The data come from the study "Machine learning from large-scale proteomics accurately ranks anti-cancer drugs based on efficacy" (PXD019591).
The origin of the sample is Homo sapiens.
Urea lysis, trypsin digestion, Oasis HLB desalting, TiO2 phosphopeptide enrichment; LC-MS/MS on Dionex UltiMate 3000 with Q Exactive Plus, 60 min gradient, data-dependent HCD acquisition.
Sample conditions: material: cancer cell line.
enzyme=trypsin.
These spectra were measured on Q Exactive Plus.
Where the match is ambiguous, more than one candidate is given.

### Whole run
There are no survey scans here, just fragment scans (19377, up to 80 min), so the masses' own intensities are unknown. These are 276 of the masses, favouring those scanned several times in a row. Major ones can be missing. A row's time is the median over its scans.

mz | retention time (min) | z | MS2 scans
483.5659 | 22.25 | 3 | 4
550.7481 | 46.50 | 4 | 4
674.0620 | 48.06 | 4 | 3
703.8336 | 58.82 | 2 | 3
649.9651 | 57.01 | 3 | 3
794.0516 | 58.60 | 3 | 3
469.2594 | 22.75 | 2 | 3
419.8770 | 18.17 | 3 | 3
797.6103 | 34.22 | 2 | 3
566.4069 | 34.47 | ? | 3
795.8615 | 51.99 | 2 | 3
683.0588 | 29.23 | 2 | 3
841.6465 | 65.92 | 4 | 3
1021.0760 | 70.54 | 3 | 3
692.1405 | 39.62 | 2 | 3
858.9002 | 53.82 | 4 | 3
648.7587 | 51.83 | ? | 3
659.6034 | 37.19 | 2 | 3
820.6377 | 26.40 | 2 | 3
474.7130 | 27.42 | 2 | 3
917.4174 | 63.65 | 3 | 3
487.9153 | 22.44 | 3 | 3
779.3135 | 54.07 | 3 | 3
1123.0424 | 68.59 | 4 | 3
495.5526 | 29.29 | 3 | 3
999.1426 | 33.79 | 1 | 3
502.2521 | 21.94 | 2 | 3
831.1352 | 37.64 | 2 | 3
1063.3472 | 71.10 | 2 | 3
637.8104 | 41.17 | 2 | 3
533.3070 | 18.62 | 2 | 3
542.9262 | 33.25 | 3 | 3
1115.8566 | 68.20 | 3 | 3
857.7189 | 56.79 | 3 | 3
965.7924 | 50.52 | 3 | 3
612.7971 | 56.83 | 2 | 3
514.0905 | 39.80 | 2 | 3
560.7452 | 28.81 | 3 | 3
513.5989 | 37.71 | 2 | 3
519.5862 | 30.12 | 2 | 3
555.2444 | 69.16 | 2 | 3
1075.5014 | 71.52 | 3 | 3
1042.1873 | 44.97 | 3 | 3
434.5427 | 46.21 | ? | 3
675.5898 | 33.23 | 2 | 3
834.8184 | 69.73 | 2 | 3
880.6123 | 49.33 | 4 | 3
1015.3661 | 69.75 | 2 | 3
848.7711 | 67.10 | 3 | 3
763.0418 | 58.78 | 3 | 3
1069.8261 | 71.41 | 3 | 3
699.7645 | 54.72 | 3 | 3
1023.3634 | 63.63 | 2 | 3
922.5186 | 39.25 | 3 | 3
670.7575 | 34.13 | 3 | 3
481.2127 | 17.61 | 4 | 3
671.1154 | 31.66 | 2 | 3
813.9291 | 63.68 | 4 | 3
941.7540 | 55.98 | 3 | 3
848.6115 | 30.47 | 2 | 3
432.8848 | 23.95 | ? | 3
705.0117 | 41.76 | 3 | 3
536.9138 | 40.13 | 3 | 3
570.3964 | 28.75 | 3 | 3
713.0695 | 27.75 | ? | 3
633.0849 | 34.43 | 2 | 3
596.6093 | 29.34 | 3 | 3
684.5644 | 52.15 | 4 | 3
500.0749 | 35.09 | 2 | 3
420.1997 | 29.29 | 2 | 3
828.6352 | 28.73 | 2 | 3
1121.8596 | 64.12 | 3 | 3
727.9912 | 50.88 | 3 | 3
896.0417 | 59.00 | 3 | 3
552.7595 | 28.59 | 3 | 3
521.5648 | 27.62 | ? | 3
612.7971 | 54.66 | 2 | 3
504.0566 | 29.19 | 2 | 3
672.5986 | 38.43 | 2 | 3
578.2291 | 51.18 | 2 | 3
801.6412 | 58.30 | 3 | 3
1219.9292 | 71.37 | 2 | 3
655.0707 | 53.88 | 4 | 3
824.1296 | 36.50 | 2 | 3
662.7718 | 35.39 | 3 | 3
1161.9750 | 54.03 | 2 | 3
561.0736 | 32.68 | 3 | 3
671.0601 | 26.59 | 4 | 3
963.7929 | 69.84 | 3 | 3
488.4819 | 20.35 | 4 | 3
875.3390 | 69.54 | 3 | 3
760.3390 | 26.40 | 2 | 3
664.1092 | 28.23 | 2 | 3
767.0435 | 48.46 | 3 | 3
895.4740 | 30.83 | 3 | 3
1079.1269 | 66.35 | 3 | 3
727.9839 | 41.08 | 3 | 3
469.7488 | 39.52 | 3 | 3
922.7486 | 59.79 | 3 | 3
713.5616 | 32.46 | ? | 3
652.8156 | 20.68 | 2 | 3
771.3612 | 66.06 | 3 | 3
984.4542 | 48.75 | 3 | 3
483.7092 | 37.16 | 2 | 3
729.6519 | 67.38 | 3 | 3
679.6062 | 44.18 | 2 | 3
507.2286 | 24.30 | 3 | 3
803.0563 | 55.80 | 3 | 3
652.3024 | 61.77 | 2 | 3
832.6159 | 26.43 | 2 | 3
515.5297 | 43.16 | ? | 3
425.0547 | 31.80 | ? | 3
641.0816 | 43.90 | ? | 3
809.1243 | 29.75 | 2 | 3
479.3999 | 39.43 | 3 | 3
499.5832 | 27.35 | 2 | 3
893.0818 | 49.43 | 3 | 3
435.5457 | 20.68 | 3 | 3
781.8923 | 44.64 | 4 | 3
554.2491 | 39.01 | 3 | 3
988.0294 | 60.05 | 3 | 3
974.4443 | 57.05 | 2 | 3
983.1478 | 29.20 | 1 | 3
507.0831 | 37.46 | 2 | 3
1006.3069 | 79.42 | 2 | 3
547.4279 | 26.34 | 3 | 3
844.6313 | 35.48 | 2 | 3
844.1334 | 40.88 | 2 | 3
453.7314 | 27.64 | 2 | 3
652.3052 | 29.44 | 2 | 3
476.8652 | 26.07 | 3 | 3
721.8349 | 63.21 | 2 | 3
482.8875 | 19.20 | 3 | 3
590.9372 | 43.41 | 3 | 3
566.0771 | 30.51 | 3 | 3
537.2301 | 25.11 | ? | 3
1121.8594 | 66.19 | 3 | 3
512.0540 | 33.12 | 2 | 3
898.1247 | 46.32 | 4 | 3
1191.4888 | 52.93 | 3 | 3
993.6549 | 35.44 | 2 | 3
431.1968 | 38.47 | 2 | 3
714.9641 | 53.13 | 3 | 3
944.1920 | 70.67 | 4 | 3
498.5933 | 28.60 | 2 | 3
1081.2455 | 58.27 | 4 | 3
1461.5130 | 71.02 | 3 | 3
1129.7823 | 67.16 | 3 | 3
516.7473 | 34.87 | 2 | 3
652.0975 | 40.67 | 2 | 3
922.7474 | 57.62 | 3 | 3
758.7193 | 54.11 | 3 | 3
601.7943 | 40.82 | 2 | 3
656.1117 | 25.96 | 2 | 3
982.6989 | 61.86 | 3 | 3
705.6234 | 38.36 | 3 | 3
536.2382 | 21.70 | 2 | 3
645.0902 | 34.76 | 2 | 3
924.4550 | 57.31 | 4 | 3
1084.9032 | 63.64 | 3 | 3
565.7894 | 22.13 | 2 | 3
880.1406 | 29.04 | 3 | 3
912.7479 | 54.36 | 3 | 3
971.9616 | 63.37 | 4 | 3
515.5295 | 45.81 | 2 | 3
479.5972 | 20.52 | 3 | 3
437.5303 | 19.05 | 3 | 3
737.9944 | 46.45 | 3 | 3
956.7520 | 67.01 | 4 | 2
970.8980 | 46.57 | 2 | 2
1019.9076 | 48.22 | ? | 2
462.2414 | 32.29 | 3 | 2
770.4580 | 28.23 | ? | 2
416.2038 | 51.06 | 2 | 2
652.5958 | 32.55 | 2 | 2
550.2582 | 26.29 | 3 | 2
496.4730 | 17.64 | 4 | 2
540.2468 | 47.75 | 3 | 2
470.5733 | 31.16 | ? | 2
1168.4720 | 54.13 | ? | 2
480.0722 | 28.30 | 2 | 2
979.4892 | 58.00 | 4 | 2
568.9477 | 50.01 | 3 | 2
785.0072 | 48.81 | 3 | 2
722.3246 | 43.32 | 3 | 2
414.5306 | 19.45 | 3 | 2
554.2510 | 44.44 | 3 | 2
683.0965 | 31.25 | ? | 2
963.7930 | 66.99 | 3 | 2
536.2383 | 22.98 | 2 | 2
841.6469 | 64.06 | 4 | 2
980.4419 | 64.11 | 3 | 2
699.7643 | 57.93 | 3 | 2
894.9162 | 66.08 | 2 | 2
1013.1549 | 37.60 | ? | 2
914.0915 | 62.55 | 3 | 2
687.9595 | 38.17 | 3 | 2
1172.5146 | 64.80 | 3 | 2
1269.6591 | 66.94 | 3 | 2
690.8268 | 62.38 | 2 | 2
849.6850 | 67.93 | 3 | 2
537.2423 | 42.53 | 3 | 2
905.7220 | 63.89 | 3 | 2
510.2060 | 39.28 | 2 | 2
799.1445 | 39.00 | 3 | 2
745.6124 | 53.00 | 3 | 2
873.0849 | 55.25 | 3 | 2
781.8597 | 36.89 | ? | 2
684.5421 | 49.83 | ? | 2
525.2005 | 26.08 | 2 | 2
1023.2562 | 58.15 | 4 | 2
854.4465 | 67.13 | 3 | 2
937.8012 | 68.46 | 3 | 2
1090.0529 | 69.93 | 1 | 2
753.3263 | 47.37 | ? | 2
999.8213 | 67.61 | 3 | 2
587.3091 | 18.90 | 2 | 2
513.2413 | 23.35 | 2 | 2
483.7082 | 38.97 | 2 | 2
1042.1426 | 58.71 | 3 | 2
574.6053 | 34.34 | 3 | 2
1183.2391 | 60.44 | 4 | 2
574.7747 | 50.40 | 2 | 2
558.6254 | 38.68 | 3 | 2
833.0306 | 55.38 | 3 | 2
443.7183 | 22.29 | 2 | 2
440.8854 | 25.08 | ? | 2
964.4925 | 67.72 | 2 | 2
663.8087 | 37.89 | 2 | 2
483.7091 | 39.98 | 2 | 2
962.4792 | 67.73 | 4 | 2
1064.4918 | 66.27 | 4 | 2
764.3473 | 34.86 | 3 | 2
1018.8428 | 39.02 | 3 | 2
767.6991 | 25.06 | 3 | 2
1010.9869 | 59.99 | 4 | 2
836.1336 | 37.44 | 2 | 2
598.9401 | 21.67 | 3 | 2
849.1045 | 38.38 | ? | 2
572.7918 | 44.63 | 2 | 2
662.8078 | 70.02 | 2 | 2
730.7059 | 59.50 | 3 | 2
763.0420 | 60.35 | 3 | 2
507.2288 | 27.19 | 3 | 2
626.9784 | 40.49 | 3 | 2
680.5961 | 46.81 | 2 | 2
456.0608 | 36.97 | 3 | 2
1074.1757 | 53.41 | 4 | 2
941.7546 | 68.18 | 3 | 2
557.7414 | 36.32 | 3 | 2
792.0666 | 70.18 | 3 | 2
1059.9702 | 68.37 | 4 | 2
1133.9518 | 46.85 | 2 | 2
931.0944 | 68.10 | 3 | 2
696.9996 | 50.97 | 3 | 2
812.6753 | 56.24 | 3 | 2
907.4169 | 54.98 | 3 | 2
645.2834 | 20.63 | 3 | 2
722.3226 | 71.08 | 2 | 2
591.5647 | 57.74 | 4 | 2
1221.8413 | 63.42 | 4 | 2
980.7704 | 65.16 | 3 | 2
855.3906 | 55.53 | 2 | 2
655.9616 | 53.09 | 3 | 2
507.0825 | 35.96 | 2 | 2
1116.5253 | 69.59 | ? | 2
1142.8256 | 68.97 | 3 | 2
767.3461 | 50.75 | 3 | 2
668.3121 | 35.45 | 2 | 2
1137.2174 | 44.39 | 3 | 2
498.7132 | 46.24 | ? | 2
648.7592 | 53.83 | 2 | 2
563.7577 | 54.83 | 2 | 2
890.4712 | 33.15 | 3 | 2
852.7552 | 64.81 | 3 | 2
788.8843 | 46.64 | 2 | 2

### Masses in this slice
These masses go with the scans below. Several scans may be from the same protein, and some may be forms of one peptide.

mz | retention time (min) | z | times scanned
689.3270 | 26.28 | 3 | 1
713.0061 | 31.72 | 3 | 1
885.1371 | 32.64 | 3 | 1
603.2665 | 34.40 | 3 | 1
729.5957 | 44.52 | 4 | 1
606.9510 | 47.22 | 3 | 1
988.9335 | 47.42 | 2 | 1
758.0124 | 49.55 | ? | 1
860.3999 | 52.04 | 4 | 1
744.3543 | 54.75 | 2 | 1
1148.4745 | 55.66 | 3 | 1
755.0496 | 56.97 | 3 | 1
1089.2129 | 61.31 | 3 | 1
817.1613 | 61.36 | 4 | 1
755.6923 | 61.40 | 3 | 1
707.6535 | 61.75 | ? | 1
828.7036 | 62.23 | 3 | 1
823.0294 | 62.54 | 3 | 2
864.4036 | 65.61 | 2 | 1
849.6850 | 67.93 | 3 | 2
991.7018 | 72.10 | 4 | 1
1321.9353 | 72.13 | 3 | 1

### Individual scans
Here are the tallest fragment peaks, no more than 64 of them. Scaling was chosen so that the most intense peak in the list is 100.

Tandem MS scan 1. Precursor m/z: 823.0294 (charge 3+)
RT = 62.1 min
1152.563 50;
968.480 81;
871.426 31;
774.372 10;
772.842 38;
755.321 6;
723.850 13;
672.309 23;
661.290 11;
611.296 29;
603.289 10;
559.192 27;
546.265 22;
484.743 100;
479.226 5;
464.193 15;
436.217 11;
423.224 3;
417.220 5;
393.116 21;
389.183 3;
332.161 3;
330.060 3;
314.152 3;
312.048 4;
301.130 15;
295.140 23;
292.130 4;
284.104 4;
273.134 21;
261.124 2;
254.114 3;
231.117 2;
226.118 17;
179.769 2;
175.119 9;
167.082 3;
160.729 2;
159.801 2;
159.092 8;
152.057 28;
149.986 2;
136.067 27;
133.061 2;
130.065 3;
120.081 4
Matches: {"NWYQSMIPQS[+79.9663]PSPPLDEQNR": "almost certain, 99%"}
Protein: Isoform PDE4B3 of 3',5'-cyclic-AMP phosphodiesterase 4B (PDE4B, Q07343-3) (or a close relative)
Explained peaks: W immonium = 159.092, y1 = 175.119, internal-PQ = 226.118, a2 = 273.134, b2-NH3 = 284.104, internal-YQ = 292.130, b2 = 301.130, internal-SMI-H2O = 314.152, internal-SMI = 332.161, internal-PQS[+79.9663] = 393.116, y3 = 417.220, internal-PPLD = 423.224, y7++ = 436.217, b3 = 464.193, y8++ = 484.743, y4 = 546.265, y11-H3PO4++ = 611.296, y5 = 661.290, y13-H3PO4++ = 723.850, y13++ = 772.842, y6 = 774.372, y7 = 871.426, y8 = 968.480, y10 = 1152.563

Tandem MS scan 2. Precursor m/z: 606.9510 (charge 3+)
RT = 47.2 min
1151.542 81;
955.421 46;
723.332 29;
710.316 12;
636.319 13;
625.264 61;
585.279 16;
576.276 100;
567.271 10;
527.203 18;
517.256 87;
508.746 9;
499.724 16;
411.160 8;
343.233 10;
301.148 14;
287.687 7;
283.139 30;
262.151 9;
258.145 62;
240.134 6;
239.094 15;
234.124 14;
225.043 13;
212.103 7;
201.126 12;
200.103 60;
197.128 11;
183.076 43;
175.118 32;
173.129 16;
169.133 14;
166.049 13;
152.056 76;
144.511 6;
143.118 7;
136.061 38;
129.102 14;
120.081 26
Matches: {"AQTVGLPVTMHS[+79.9663]PNMR": "almost certain, 98%"}
Protein: Serine/threonine-protein kinase SIK2 (SIK2, Q9H0K1)
Explained peaks: internal-PV-CO = 169.133, y1 = 175.118, b2-NH3 = 183.076, internal-PV = 197.128, b2 = 200.103, internal-PN = 212.103, internal-TVG-H2O = 240.134, internal-TVG = 258.145, b3-H2O = 283.139, b3 = 301.148, y6++ = 411.160, y4 = 517.256, y8++ = 527.203, y10-H3PO4++ = 576.276, y10++ = 625.264, y12++ = 710.316, y6-H3PO4 = 723.332, y8-H3PO4 = 955.421, y10-H3PO4 = 1151.542

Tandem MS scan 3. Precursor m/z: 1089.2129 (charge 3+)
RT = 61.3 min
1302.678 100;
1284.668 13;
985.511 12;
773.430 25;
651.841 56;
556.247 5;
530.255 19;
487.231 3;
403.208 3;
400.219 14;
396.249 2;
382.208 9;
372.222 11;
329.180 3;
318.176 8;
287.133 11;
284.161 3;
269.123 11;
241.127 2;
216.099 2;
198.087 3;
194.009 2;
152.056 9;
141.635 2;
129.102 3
Matches: {"AGSALPGFANS[+79.9663]PAGSTSVVLVPPAHGTLVPDGNK": "less likely, 35%", "AGSALPGFANSPAGSTS[+79.9663]VVLVPPAHGTLVPDGNK": "less likely, 10%", "AGSALPGFANSPAGS[+79.9663]TSVVLVPPAHGTLVPDGNK": "less likely, 10%", "AGSALPGFANSPAGST[+79.9663]SVVLVPPAHGTLVPDGNK": "less likely, 5%", "other": "about even, 40%"}
Positional isomers that this scan does not fully resolve.
Protein: Protein transport protein Sec16A (SEC16A, O15027), if the peptide is right
Explained peaks (top candidate): y1-H2O = 129.102, b3-H2O = 198.087, b3 = 216.099, b4-H2O = 269.123, b4 = 287.133, y3 = 318.176, internal-GSAL = 329.180, a5 = 372.222, b5-H2O = 382.208, b5 = 400.219, internal-PPAH = 403.208, internal-PGFAN = 487.231, y5 = 530.255, y13++ = 651.841, y13-H2O = 1284.668, y13 = 1302.678

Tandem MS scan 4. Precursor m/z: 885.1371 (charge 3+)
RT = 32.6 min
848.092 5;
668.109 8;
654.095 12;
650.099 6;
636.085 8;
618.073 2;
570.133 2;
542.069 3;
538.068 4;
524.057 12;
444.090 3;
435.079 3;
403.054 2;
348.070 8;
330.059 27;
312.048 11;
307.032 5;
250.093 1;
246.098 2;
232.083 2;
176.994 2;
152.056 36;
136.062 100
Matches: no peptide assigned

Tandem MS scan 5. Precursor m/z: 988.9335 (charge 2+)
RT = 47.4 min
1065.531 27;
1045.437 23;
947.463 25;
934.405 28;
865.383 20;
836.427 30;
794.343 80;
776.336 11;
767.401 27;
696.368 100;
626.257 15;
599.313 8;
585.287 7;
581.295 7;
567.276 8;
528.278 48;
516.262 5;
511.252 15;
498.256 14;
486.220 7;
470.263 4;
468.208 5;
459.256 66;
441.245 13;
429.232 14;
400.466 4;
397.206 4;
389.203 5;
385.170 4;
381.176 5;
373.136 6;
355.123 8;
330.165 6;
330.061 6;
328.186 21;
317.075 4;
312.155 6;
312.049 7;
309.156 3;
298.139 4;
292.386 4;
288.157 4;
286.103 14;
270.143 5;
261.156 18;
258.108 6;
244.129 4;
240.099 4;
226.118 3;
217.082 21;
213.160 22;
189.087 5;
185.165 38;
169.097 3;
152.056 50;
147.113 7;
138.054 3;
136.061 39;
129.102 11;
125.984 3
Matches: {"VLDTSS[+79.9663]LTQSAPAS[+79.9663]PTNK": "about even, 45%", "VLDTSSLT[+79.9663]QSAPAS[+79.9663]PTNK": "less likely, 30%", "VLDTSSLTQS[+79.9663]APAS[+79.9663]PTNK": "less likely, 15%", "VLDTS[+79.9663]SLTQSAPAS[+79.9663]PTNK": "less likely, 5%"}
Positional isomers that this scan does not fully resolve.
Protein: Regulatory-associated protein of mTOR (RPTOR, Q8N122)
Explained peaks (top candidate): y1-H2O = 129.102, y1 = 147.113, internal-AP = 169.097, a2 = 185.165, internal-TS = 189.087, b2 = 213.160, internal-DT = 217.082, y2-NH3 = 244.129, y2 = 261.156, internal-LDT-H2O = 312.155, b3 = 328.186, internal-LDT = 330.165, b4 = 429.232, y4-H2O = 441.245, y4 = 459.256, b5-H2O = 498.256, b5 = 516.262, y5-H3PO4 = 528.278, b6-H3PO4 = 585.287, y6-H3PO4 = 599.313, y5 = 626.257, y7-H3PO4 = 696.368, y8-H3PO4 = 767.401, y7-H2O = 776.336, y7 = 794.343, y8 = 865.383, y9-H2O = 934.405

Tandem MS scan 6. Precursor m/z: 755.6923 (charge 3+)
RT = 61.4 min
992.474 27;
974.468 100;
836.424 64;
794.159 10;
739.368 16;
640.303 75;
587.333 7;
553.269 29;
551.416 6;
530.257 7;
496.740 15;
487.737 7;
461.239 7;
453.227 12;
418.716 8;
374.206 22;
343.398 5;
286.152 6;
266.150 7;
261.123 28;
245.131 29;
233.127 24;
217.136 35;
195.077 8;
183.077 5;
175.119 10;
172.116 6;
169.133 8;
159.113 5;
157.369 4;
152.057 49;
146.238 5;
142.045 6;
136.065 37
Matches: {"MLAQSALSPYLSS[+79.9663]PVSSYQR": "more likely than not, 80%", "MLAQSALSPYLS[+79.9663]SPVSSYQR": "less likely, 5%"}
Positional isomers that this scan does not fully resolve.
Protein: RNA-binding motif, single-stranded-interacting protein 2 (RBMS2, Q15434)
Explained peaks (top candidate): y1 = 175.119, a2 = 217.136, internal-PY-CO = 233.127, b2 = 245.131, internal-PY = 261.123, y2-NH3 = 286.152, internal-PYL = 374.206, y7++ = 418.716, y8-H3PO4++ = 453.227, internal-LSPY = 461.239, y9-H3PO4++ = 496.740, y4 = 553.269, y5 = 640.303, y6 = 739.368, y7 = 836.424, y9-H3PO4 = 992.474

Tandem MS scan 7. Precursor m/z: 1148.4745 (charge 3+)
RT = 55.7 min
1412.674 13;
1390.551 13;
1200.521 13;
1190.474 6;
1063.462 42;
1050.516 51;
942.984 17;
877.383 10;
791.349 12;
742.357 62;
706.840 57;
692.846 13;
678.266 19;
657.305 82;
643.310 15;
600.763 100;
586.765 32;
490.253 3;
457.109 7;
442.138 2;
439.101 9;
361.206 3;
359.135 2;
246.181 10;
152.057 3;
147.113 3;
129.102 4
Matches: no confident match

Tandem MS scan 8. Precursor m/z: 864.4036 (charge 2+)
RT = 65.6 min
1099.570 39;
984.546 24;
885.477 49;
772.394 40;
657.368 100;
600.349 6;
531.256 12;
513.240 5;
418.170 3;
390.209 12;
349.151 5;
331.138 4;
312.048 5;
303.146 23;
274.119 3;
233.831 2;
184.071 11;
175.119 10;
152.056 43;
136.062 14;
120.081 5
Matches: {"GSGFS[+79.9663]LDVIDGPISQR": "highly likely, 90%", "GS[+79.9663]GFSLDVIDGPISQR": "less likely, 5%"}
Positional isomers that this scan does not fully resolve.
Protein: Signal-induced proliferation-associated 1-like protein 1 (SIPA1L1, O43166)
Explained peaks (top candidate): F immonium = 120.081, y1 = 175.119, b3-H2O = 184.071, b4-H2O = 331.138, b4 = 349.151, y3 = 390.209, b5-H3PO4 = 418.170, b6-H3PO4 = 531.256, y5 = 600.349, y6 = 657.368, y7 = 772.394, y8 = 885.477, y9 = 984.546, y10 = 1099.570

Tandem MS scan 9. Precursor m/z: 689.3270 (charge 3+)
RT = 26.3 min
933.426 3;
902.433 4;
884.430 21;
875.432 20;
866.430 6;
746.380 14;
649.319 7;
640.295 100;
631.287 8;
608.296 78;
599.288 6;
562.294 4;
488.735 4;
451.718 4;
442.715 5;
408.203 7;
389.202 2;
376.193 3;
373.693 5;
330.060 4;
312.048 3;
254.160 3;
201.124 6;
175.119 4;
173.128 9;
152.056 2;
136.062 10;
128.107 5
Matches: {"VTPRPQQTSASS[+79.9663]PSSVNSR": "highly likely, 85%", "VTPRPQQTSAS[+79.9663]SPSSVNSR": "less likely, 5%"}
Positional isomers that this scan does not fully resolve.
Protein: Microtubule-associated tumor suppressor 1 (MTUS1, Q9ULD2)
Explained peaks (top candidate): a2 = 173.128, y1 = 175.119, b2 = 201.124, y7++ = 373.693, y3 = 376.193, y8-H3PO4++ = 408.203, y9-H3PO4++ = 451.718, y5 = 562.294, y6 = 649.319, y7 = 746.380, y9-H3PO4 = 902.433, y17++ = 933.426

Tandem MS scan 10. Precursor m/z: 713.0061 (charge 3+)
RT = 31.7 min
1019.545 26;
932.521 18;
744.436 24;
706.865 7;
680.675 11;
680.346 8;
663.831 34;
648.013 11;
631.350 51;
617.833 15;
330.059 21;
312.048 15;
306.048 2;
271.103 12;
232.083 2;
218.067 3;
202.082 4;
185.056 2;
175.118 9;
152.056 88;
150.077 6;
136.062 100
Matches: {"SNS[+79.9663]LDKHQQSSTLGNSVVR": "highly likely, 90%"}
Protein: Dedicator of cytokinesis protein 9 (DOCK9, Q9BZ29)
Explained peaks: y1 = 175.118, b2-NH3 = 185.056, b2 = 202.082, b3-H3PO4 = 271.103, y6 = 631.350, parent-H3PO4+++ = 680.346, parent-H3PO4+++ 13C = 680.675, y13++ = 706.865, y7 = 744.436, y9 = 932.521, y10 = 1019.545

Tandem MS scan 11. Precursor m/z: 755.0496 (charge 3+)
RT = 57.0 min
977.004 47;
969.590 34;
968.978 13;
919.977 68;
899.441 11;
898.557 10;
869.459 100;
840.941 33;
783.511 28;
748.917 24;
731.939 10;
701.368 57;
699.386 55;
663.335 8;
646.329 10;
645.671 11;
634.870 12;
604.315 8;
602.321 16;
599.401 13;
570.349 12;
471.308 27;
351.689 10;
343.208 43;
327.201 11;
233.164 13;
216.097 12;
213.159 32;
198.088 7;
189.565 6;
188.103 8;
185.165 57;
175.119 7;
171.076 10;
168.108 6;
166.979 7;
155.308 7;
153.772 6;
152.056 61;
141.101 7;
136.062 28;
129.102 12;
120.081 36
Matches: {"VLNTGS[+79.9663]DVEEAVADALKKPAR": "almost certain, 99%"}
Protein: CLIP-associating protein 2 (CLASP2, O75122)
Explained peaks: y1 = 175.119, a2 = 185.165, internal-NT-CO = 188.103, internal-NT-H2O = 198.088, b2 = 213.159, internal-NT = 216.097, b3 = 327.201, y3 = 343.208, y4 = 471.308, y11++ = 570.349, y5 = 599.401, y12++ = 634.870, y13++ = 699.386, y14++ = 748.917, y7 = 783.511, y16-H3PO4++ = 840.941, y17-H3PO4++ = 869.459, y8 = 898.557, y18-H3PO4++ = 919.977, y18++ = 968.978, y9 = 969.590, y19-H3PO4++ = 977.004

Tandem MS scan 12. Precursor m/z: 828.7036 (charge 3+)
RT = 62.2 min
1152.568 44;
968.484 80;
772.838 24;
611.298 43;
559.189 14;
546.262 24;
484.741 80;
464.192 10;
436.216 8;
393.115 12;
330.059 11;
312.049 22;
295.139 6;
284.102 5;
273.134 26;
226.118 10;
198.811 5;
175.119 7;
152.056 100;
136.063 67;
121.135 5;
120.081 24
Matches: {"NWYQSM[+15.9949]IPQS[+79.9663]PSPPLDEQNR as its M+1 isotope": "highly likely, 85%", "other": "less likely, 15%"}
Protein: Isoform PDE4B3 of 3',5'-cyclic-AMP phosphodiesterase 4B (PDE4B, Q07343-3) (or a close relative)
Explained peaks: y1 = 175.119, internal-PQ = 226.118, a2 = 273.134, b2-NH3 = 284.102, internal-PQS[+79.9663] = 393.115, y7++ = 436.216, b3 = 464.192, y8++ = 484.741, y4 = 546.262, y11-H3PO4++ = 611.298, y13++ = 772.838, y8 = 968.484, y10 = 1152.568

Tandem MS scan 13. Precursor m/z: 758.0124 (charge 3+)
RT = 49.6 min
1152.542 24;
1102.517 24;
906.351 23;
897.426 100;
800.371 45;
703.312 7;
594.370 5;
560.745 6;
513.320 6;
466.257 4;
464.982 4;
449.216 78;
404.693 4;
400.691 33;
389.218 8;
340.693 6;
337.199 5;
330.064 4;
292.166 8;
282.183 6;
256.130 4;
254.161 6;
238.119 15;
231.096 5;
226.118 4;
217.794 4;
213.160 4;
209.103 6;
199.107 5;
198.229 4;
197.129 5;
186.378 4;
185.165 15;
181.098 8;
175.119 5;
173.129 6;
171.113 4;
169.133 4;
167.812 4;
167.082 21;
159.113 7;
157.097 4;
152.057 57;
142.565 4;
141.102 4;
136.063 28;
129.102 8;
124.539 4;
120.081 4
Matches: {"AHAS[+79.9663]PFSGALTPSAPPGPEMNR": "more likely than not, 75%", "AHASPFS[+79.9663]GALTPSAPPGPEMNR": "less likely, 10%"}
Positional isomers that this scan does not fully resolve.
Protein: Protein transport protein Sec16A (SEC16A, O15027)
Explained peaks (top candidate): F immonium = 120.081, internal-TP-CO = 171.113, y1 = 175.119, internal-TP-H2O = 181.098, internal-TP = 199.107, b2 = 209.103, internal-PSA-H2O = 238.119, internal-PSA = 256.130, y7++ = 400.691, b9-H3PO4++ = 404.693, y8++ = 449.216, b11++ = 560.745, y6 = 703.312, y7 = 800.371, y8 = 897.426, b9 = 906.351, y11 = 1152.542

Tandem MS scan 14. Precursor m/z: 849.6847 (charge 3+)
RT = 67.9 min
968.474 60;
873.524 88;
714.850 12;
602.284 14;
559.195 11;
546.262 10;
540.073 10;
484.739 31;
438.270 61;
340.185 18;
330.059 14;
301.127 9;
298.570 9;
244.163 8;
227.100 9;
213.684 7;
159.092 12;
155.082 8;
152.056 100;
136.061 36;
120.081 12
Matches: {"NWYQSMIPQS[+79.9663]PS[+79.9663]PPLDEQNR": "less likely, 35%", "NWYQS[+79.9663]MIPQSPS[+79.9663]PPLDEQNR": "less likely, 10%", "NWYQS[+79.9663]MIPQS[+79.9663]PSPPLDEQNR": "less likely, 10%", "other": "about even, 45%"}
Positional isomers that this scan does not fully resolve.
Protein: Isoform PDE4B3 of 3',5'-cyclic-AMP phosphodiesterase 4B (PDE4B, Q07343-3) (or a close relative), if the peptide is right
Explained peaks (top candidate): W immonium = 159.092, b2 = 301.127, y8++ = 484.739, y4 = 546.262, y8 = 968.474

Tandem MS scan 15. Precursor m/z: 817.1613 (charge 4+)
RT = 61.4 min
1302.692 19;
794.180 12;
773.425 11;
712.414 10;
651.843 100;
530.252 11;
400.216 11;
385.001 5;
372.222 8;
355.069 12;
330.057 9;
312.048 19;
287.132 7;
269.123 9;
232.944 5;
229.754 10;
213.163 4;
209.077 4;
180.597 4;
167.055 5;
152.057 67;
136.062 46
Matches: {"AGSALPGFANS[+79.9663]PAGSTSVVLVPPAHGTLVPDGNK": "less likely, 35%", "AGSALPGFANSPAGSTS[+79.9663]VVLVPPAHGTLVPDGNK": "less likely, 10%", "AGSALPGFANSPAGS[+79.9663]TSVVLVPPAHGTLVPDGNK": "less likely, 10%", "AGSALPGFANSPAGST[+79.9663]SVVLVPPAHGTLVPDGNK": "less likely, 5%", "other": "about even, 40%"}
Positional isomers that this scan does not fully resolve.
Protein: Protein transport protein Sec16A (SEC16A, O15027), if the peptide is right
Explained peaks (top candidate): b4-H2O = 269.123, b4 = 287.132, a5 = 372.222, b5 = 400.216, y5 = 530.252, y13++ = 651.843, y13 = 1302.692

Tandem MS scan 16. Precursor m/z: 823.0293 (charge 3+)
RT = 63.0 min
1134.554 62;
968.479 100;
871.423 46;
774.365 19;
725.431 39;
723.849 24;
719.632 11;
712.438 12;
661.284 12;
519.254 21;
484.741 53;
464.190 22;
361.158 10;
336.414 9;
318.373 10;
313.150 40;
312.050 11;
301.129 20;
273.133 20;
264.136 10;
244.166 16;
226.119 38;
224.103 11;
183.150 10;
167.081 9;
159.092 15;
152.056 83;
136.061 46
The same precursor as scan 1. A modification may sit on another residue here, which would move the fragments between the two sites. Recurring here: that scan's b2, b3, y5, y6, y7, y8 and y8++.
Matches: {"NWYQSMIPQSPS[+79.9663]PPLDEQNR": "highly likely, 90%"}
Protein: Isoform PDE4B3 of 3',5'-cyclic-AMP phosphodiesterase 4B (PDE4B, Q07343-3) (or a close relative)
Explained peaks: W immonium = 159.092, internal-PQ = 226.119, a2 = 273.133, b2 = 301.129, internal-PQS = 313.150, b3 = 464.190, y8++ = 484.741, y9-H3PO4++ = 519.254, y5 = 661.284, y13-H3PO4++ = 723.849, y6 = 774.365, y7 = 871.423, y8 = 968.479, y10-H3PO4 = 1134.554

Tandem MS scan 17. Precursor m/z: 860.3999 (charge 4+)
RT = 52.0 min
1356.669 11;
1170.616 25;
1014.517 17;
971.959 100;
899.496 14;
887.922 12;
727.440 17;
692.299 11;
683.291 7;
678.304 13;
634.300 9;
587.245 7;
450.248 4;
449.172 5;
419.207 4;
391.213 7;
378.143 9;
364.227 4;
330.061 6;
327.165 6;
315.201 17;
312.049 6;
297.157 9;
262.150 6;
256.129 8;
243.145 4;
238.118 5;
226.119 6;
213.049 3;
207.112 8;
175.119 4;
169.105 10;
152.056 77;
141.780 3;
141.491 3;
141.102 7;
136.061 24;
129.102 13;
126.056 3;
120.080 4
Matches: {"T[+79.9663]PSSPSKSPASFEIPASAMEAN[+0.9840]GVDGDGLNKPAK": "highly likely, 90%"}
Protein: Transforming acidic coiled-coil-containing protein 2 (TACC2, O95359)
Explained peaks: F immonium = 120.080, y1-H2O = 129.102, internal-SPA-H2O = 238.118, internal-NK = 243.145, internal-SPA = 256.129, y3 = 315.201, internal-PASA = 327.165, y7++ = 364.227, y9++ = 450.248, internal-PASAME = 587.245, b13-H2O++ = 683.291, b13++ = 692.299, y7 = 727.440, y18++ = 887.922, y9 = 899.496, y20++ = 971.959, y10 = 1014.517, y12 = 1170.616, y14 = 1356.669

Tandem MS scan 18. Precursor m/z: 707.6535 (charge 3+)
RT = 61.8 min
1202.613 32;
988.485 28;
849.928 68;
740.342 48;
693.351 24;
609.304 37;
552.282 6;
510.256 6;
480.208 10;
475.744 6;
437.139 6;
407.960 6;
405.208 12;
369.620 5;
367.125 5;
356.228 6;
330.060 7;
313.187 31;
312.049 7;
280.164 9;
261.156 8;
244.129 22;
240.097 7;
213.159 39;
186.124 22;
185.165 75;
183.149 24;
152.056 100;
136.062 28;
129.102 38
Matches: {"LGGKPSS[+79.9663]PSLS[+79.9663]PLMGFGSNK": "about even, 55%", "LGGKPS[+79.9663]SPSLS[+79.9663]PLMGFGSNK": "less likely, 15%", "LGGKPSSPS[+79.9663]LS[+79.9663]PLMGFGSNK": "less likely, 10%", "other": "less likely, 20%"}
Positional isomers that this scan does not fully resolve.
Protein: Partitioning defective 3 homolog B (PARD3B, Q8TEW8), if the peptide is right
Explained peaks (top candidate): y1-H2O = 129.102, y2-NH3 = 244.129, y2 = 261.156, internal-KPS = 313.187, b4 = 356.228, y4 = 405.208, y9++ = 475.744, y10-H3PO4++ = 510.256, y5 = 552.282, y6 = 609.304, y7 = 740.342

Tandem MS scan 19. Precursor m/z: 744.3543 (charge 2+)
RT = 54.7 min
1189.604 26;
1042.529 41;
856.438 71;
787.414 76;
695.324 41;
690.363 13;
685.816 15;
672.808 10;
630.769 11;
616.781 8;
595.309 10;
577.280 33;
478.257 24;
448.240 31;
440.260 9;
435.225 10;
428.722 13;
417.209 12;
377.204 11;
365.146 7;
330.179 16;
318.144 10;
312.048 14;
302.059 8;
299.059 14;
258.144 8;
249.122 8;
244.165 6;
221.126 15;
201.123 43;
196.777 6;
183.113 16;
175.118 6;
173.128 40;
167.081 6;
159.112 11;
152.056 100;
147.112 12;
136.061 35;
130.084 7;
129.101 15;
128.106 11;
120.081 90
Matches: {"VTFSVS[+79.9663]PIEATEK": "almost certain, 99%"}
Protein: Microtubule-associated tumor suppressor 1 (MTUS1, Q9ULD2)
Explained peaks: F immonium = 120.081, y1-H2O = 129.101, y1-NH3 = 130.084, y1 = 147.112, a2 = 173.128, b2-H2O = 183.113, b2 = 201.123, internal-TF-CO = 221.126, internal-TF = 249.122, y2-H2O = 258.144, b3-H2O = 330.179, y3 = 377.204, b4-H2O = 417.209, y8-H3PO4++ = 428.722, b4 = 435.225, y4 = 448.240, y9-H3PO4++ = 478.257, y5 = 577.280, y11-H3PO4++ = 595.309, y12-H2O++ = 685.816, y6 = 690.363, y7 = 787.414, y8-H3PO4 = 856.438, y10-H3PO4 = 1042.529, y11-H3PO4 = 1189.604

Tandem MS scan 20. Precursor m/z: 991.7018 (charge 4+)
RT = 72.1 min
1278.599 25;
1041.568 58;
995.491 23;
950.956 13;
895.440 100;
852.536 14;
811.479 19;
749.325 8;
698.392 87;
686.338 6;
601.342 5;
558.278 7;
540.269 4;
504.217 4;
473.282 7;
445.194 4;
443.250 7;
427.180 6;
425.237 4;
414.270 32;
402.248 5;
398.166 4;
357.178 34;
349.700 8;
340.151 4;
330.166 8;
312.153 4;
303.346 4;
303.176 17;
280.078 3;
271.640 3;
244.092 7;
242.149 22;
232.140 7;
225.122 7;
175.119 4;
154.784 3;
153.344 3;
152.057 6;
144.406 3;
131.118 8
Matches: {"LQDISELLAT[+79.9663]GAGLS[+79.9663]ESEAEPDGDHNITELPQAVAGR": "less likely, 30%", "LQDISELLATGAGLS[+79.9663]ES[+79.9663]EAEPDGDHNITELPQAVAGR": "less likely, 30%", "LQDISELLAT[+79.9663]GAGLSES[+79.9663]EAEPDGDHNITELPQAVAGR": "less likely, 20%", "LQDIS[+79.9663]ELLATGAGLS[+79.9663]ESEAEPDGDHNITELPQAVAGR": "less likely, 5%", "other": "less likely, 15%"}
Positional isomers that this scan does not fully resolve.
Protein: Suppressor of SWI4 1 homolog (PPAN, Q9NQ55)
Explained peaks (top candidate): y1 = 175.119, b2-NH3 = 225.122, y2 = 232.140, b2 = 242.149, internal-QD = 244.092, y3 = 303.176, internal-ISE-H2O = 312.153, internal-ISE = 330.166, b3-NH3 = 340.151, y7++ = 349.700, b3 = 357.178, y4 = 402.248, internal-EAEP = 427.180, internal-ISEL = 443.250, internal-DISE = 445.194, y5 = 473.282, b5-NH3 = 540.269, y6 = 601.342, b6 = 686.338, y7 = 698.392, y8 = 811.479, y17++ = 895.440, y18-H2O++ = 950.956, y19++ = 995.491, y10 = 1041.568

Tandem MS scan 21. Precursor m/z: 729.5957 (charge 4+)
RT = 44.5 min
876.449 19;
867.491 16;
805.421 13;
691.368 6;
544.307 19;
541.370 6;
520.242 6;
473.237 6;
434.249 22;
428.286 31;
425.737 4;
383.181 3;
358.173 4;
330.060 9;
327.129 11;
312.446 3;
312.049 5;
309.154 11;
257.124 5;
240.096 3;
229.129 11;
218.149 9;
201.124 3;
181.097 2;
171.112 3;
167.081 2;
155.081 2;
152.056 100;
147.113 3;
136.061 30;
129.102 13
Matches: {"T[+79.9663]PEKLDNTPASPPRS[+79.9663]PAEPNDIPIAK": "less likely, 15%", "T[+79.9663]PEKLDNTPAS[+79.9663]PPRSPAEPNDIPIAK": "less likely, 15%", "TPEKLDNTPAS[+79.9663]PPRS[+79.9663]PAEPNDIPIAK": "less likely, 10%", "TPEKLDNT[+79.9663]PASPPRS[+79.9663]PAEPNDIPIAK": "less likely, 5%", "other": "about even, 55%"}
Positional isomers that this scan does not fully resolve.
Protein: Transforming acidic coiled-coil-containing protein 2 (TACC2, O95359), if the peptide is right
Explained peaks (top candidate): y1-H2O = 129.102, y1 = 147.113, b2-H3PO4 = 181.097, y2-NH3 = 201.124, y2 = 218.149, internal-PND = 327.129, y8-NH3++ = 425.737, y4 = 428.286, y8++ = 434.249, y5 = 541.370, y8 = 867.491

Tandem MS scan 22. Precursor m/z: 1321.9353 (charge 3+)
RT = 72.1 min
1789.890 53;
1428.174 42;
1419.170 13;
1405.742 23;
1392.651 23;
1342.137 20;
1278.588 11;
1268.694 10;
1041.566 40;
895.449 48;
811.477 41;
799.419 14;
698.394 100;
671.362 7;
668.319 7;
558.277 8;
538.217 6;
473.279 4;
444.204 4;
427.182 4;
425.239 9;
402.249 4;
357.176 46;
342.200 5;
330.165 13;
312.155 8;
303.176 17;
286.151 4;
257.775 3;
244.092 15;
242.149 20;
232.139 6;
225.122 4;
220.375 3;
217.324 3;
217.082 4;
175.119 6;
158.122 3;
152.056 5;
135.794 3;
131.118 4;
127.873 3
Matches: {"LQDISELLATGAGLS[+79.9663]ES[+79.9663]EAEPDGDHNITELPQAVAGR": "less likely, 35%", "LQDISELLAT[+79.9663]GAGLSES[+79.9663]EAEPDGDHNITELPQAVAGR": "less likely, 25%", "LQDISELLAT[+79.9663]GAGLS[+79.9663]ESEAEPDGDHNITELPQAVAGR": "less likely, 25%", "other": "less likely, 15%"}
Positional isomers that this scan does not fully resolve.
Protein: Suppressor of SWI4 1 homolog (PPAN, Q9NQ55)
Explained peaks (top candidate): y1 = 175.119, internal-SE = 217.082, b2-NH3 = 225.122, y2 = 232.139, b2 = 242.149, internal-QD = 244.092, y3-NH3 = 286.151, y3 = 303.176, internal-ISE-H2O = 312.155, internal-ISE = 330.165, b3 = 357.176, y4 = 402.249, internal-EAEP = 427.182, y5 = 473.279, b6-H2O = 668.319, y7 = 698.394, b7 = 799.419, y8 = 811.477, y17++ = 895.449, y10 = 1041.566, y12 = 1268.694, y13 = 1405.742, y17 = 1789.890

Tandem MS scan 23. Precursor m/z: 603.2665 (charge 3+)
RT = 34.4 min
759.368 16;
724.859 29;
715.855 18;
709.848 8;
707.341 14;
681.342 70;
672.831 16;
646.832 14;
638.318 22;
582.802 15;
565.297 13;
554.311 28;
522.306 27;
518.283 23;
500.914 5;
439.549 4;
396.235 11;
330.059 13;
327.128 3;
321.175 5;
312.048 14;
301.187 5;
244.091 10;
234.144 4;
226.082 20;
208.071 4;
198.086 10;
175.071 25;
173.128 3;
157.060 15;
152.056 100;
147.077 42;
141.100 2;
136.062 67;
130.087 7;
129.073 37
Matches: {"SSSSS[+79.9663]QESLNRPFSSK": "highly likely, 90%", "SSSS[+79.9663]SQESLNRPFSSK": "less likely, 5%"}
Positional isomers that this scan does not fully resolve.
Protein: CLIP-associating protein 2 (CLASP2, O75122)
Explained peaks (top candidate): y1-NH3 = 130.087, a2 = 147.077, b2-H2O = 157.060, b2 = 175.071, y2 = 234.144, b3-H2O = 244.091, y3 = 321.175, y9++ = 518.283, y5 = 565.297, y10++ = 582.802, y11-NH3++ = 638.318, y11++ = 646.832, y12-H3PO4++ = 681.342, y13-H3PO4++ = 724.859

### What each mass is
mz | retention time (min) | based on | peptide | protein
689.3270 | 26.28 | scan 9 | VTPRPQQTSASS[+79.9663]PSSVNSR (site uncertain) | MTUS1
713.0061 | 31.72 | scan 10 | SNS[+79.9663]LDKHQQSSTLGNSVVR | DOCK9
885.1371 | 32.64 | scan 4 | unknown | -
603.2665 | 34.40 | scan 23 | SSSSS[+79.9663]QESLNRPFSSK (site uncertain) | CLASP2
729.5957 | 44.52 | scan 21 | T[+79.9663]PEKLDNTPASPPRS[+79.9663]PAEPNDIPIAK (only a guess) | TACC2, if the peptide is right
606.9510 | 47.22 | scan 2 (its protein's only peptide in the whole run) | AQTVGLPVTMHS[+79.9663]PNMR | SIK2 (rests on one peptide)
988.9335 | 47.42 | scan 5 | VLDTSS[+79.9663]LTQSAPAS[+79.9663]PTNK (site uncertain) | RPTOR
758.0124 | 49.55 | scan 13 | AHAS[+79.9663]PFSGALTPSAPPGPEMNR (site uncertain) | SEC16A
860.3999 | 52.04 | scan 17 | T[+79.9663]PSSPSKSPASFEIPASAMEAN[+0.9840]GVDGDGLNKPAK | TACC2
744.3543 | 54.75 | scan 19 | VTFSVS[+79.9663]PIEATEK | MTUS1
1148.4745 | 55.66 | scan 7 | unknown | -
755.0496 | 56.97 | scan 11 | VLNTGS[+79.9663]DVEEAVADALKKPAR | CLASP2
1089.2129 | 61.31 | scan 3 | AGSALPGFANS[+79.9663]PAGSTSVVLVPPAHGTLVPDGNK (only a guess) | SEC16A, if the peptide is right
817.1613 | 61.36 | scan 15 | AGSALPGFANS[+79.9663]PAGSTSVVLVPPAHGTLVPDGNK (only a guess) | SEC16A, if the peptide is right
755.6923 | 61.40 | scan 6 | MLAQSALSPYLSS[+79.9663]PVSSYQR (site uncertain) | RBMS2
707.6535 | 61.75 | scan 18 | LGGKPSS[+79.9663]PSLS[+79.9663]PLMGFGSNK (uncertain) | PARD3B, if the peptide is right
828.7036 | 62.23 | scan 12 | NWYQSM[+15.9949]IPQS[+79.9663]PSPPLDEQNR as its M+1 isotope | PDE4B (or a close relative)
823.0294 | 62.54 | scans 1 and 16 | NWYQSMIPQS[+79.9663]PSPPLDEQNR | PDE4B (or a close relative)
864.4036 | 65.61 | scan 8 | GSGFS[+79.9663]LDVIDGPISQR (site uncertain) | SIPA1L1
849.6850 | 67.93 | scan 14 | NWYQSMIPQS[+79.9663]PS[+79.9663]PPLDEQNR (only a guess) | PDE4B (or a close relative), if the peptide is right
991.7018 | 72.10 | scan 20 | LQDISELLAT[+79.9663]GAGLS[+79.9663]ESEAEPDGDHNITELPQAVAGR (site uncertain) | PPAN
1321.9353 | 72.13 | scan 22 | LQDISELLATGAGLS[+79.9663]ES[+79.9663]EAEPDGDHNITELPQAVAGR (site uncertain) | PPAN

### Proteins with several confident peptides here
- Scans 9 and 19: 2 peptides of Microtubule-associated tumor suppressor 1 (MTUS1, Q9ULD2). These scans cover residues 438-450 and 530-548 of its 1270 residues.
- Scans 11 and 23: 2 peptides of CLIP-associating protein 2 (CLASP2, O75122). These scans cover residues 323-338 and 591-611 of its 1294 residues.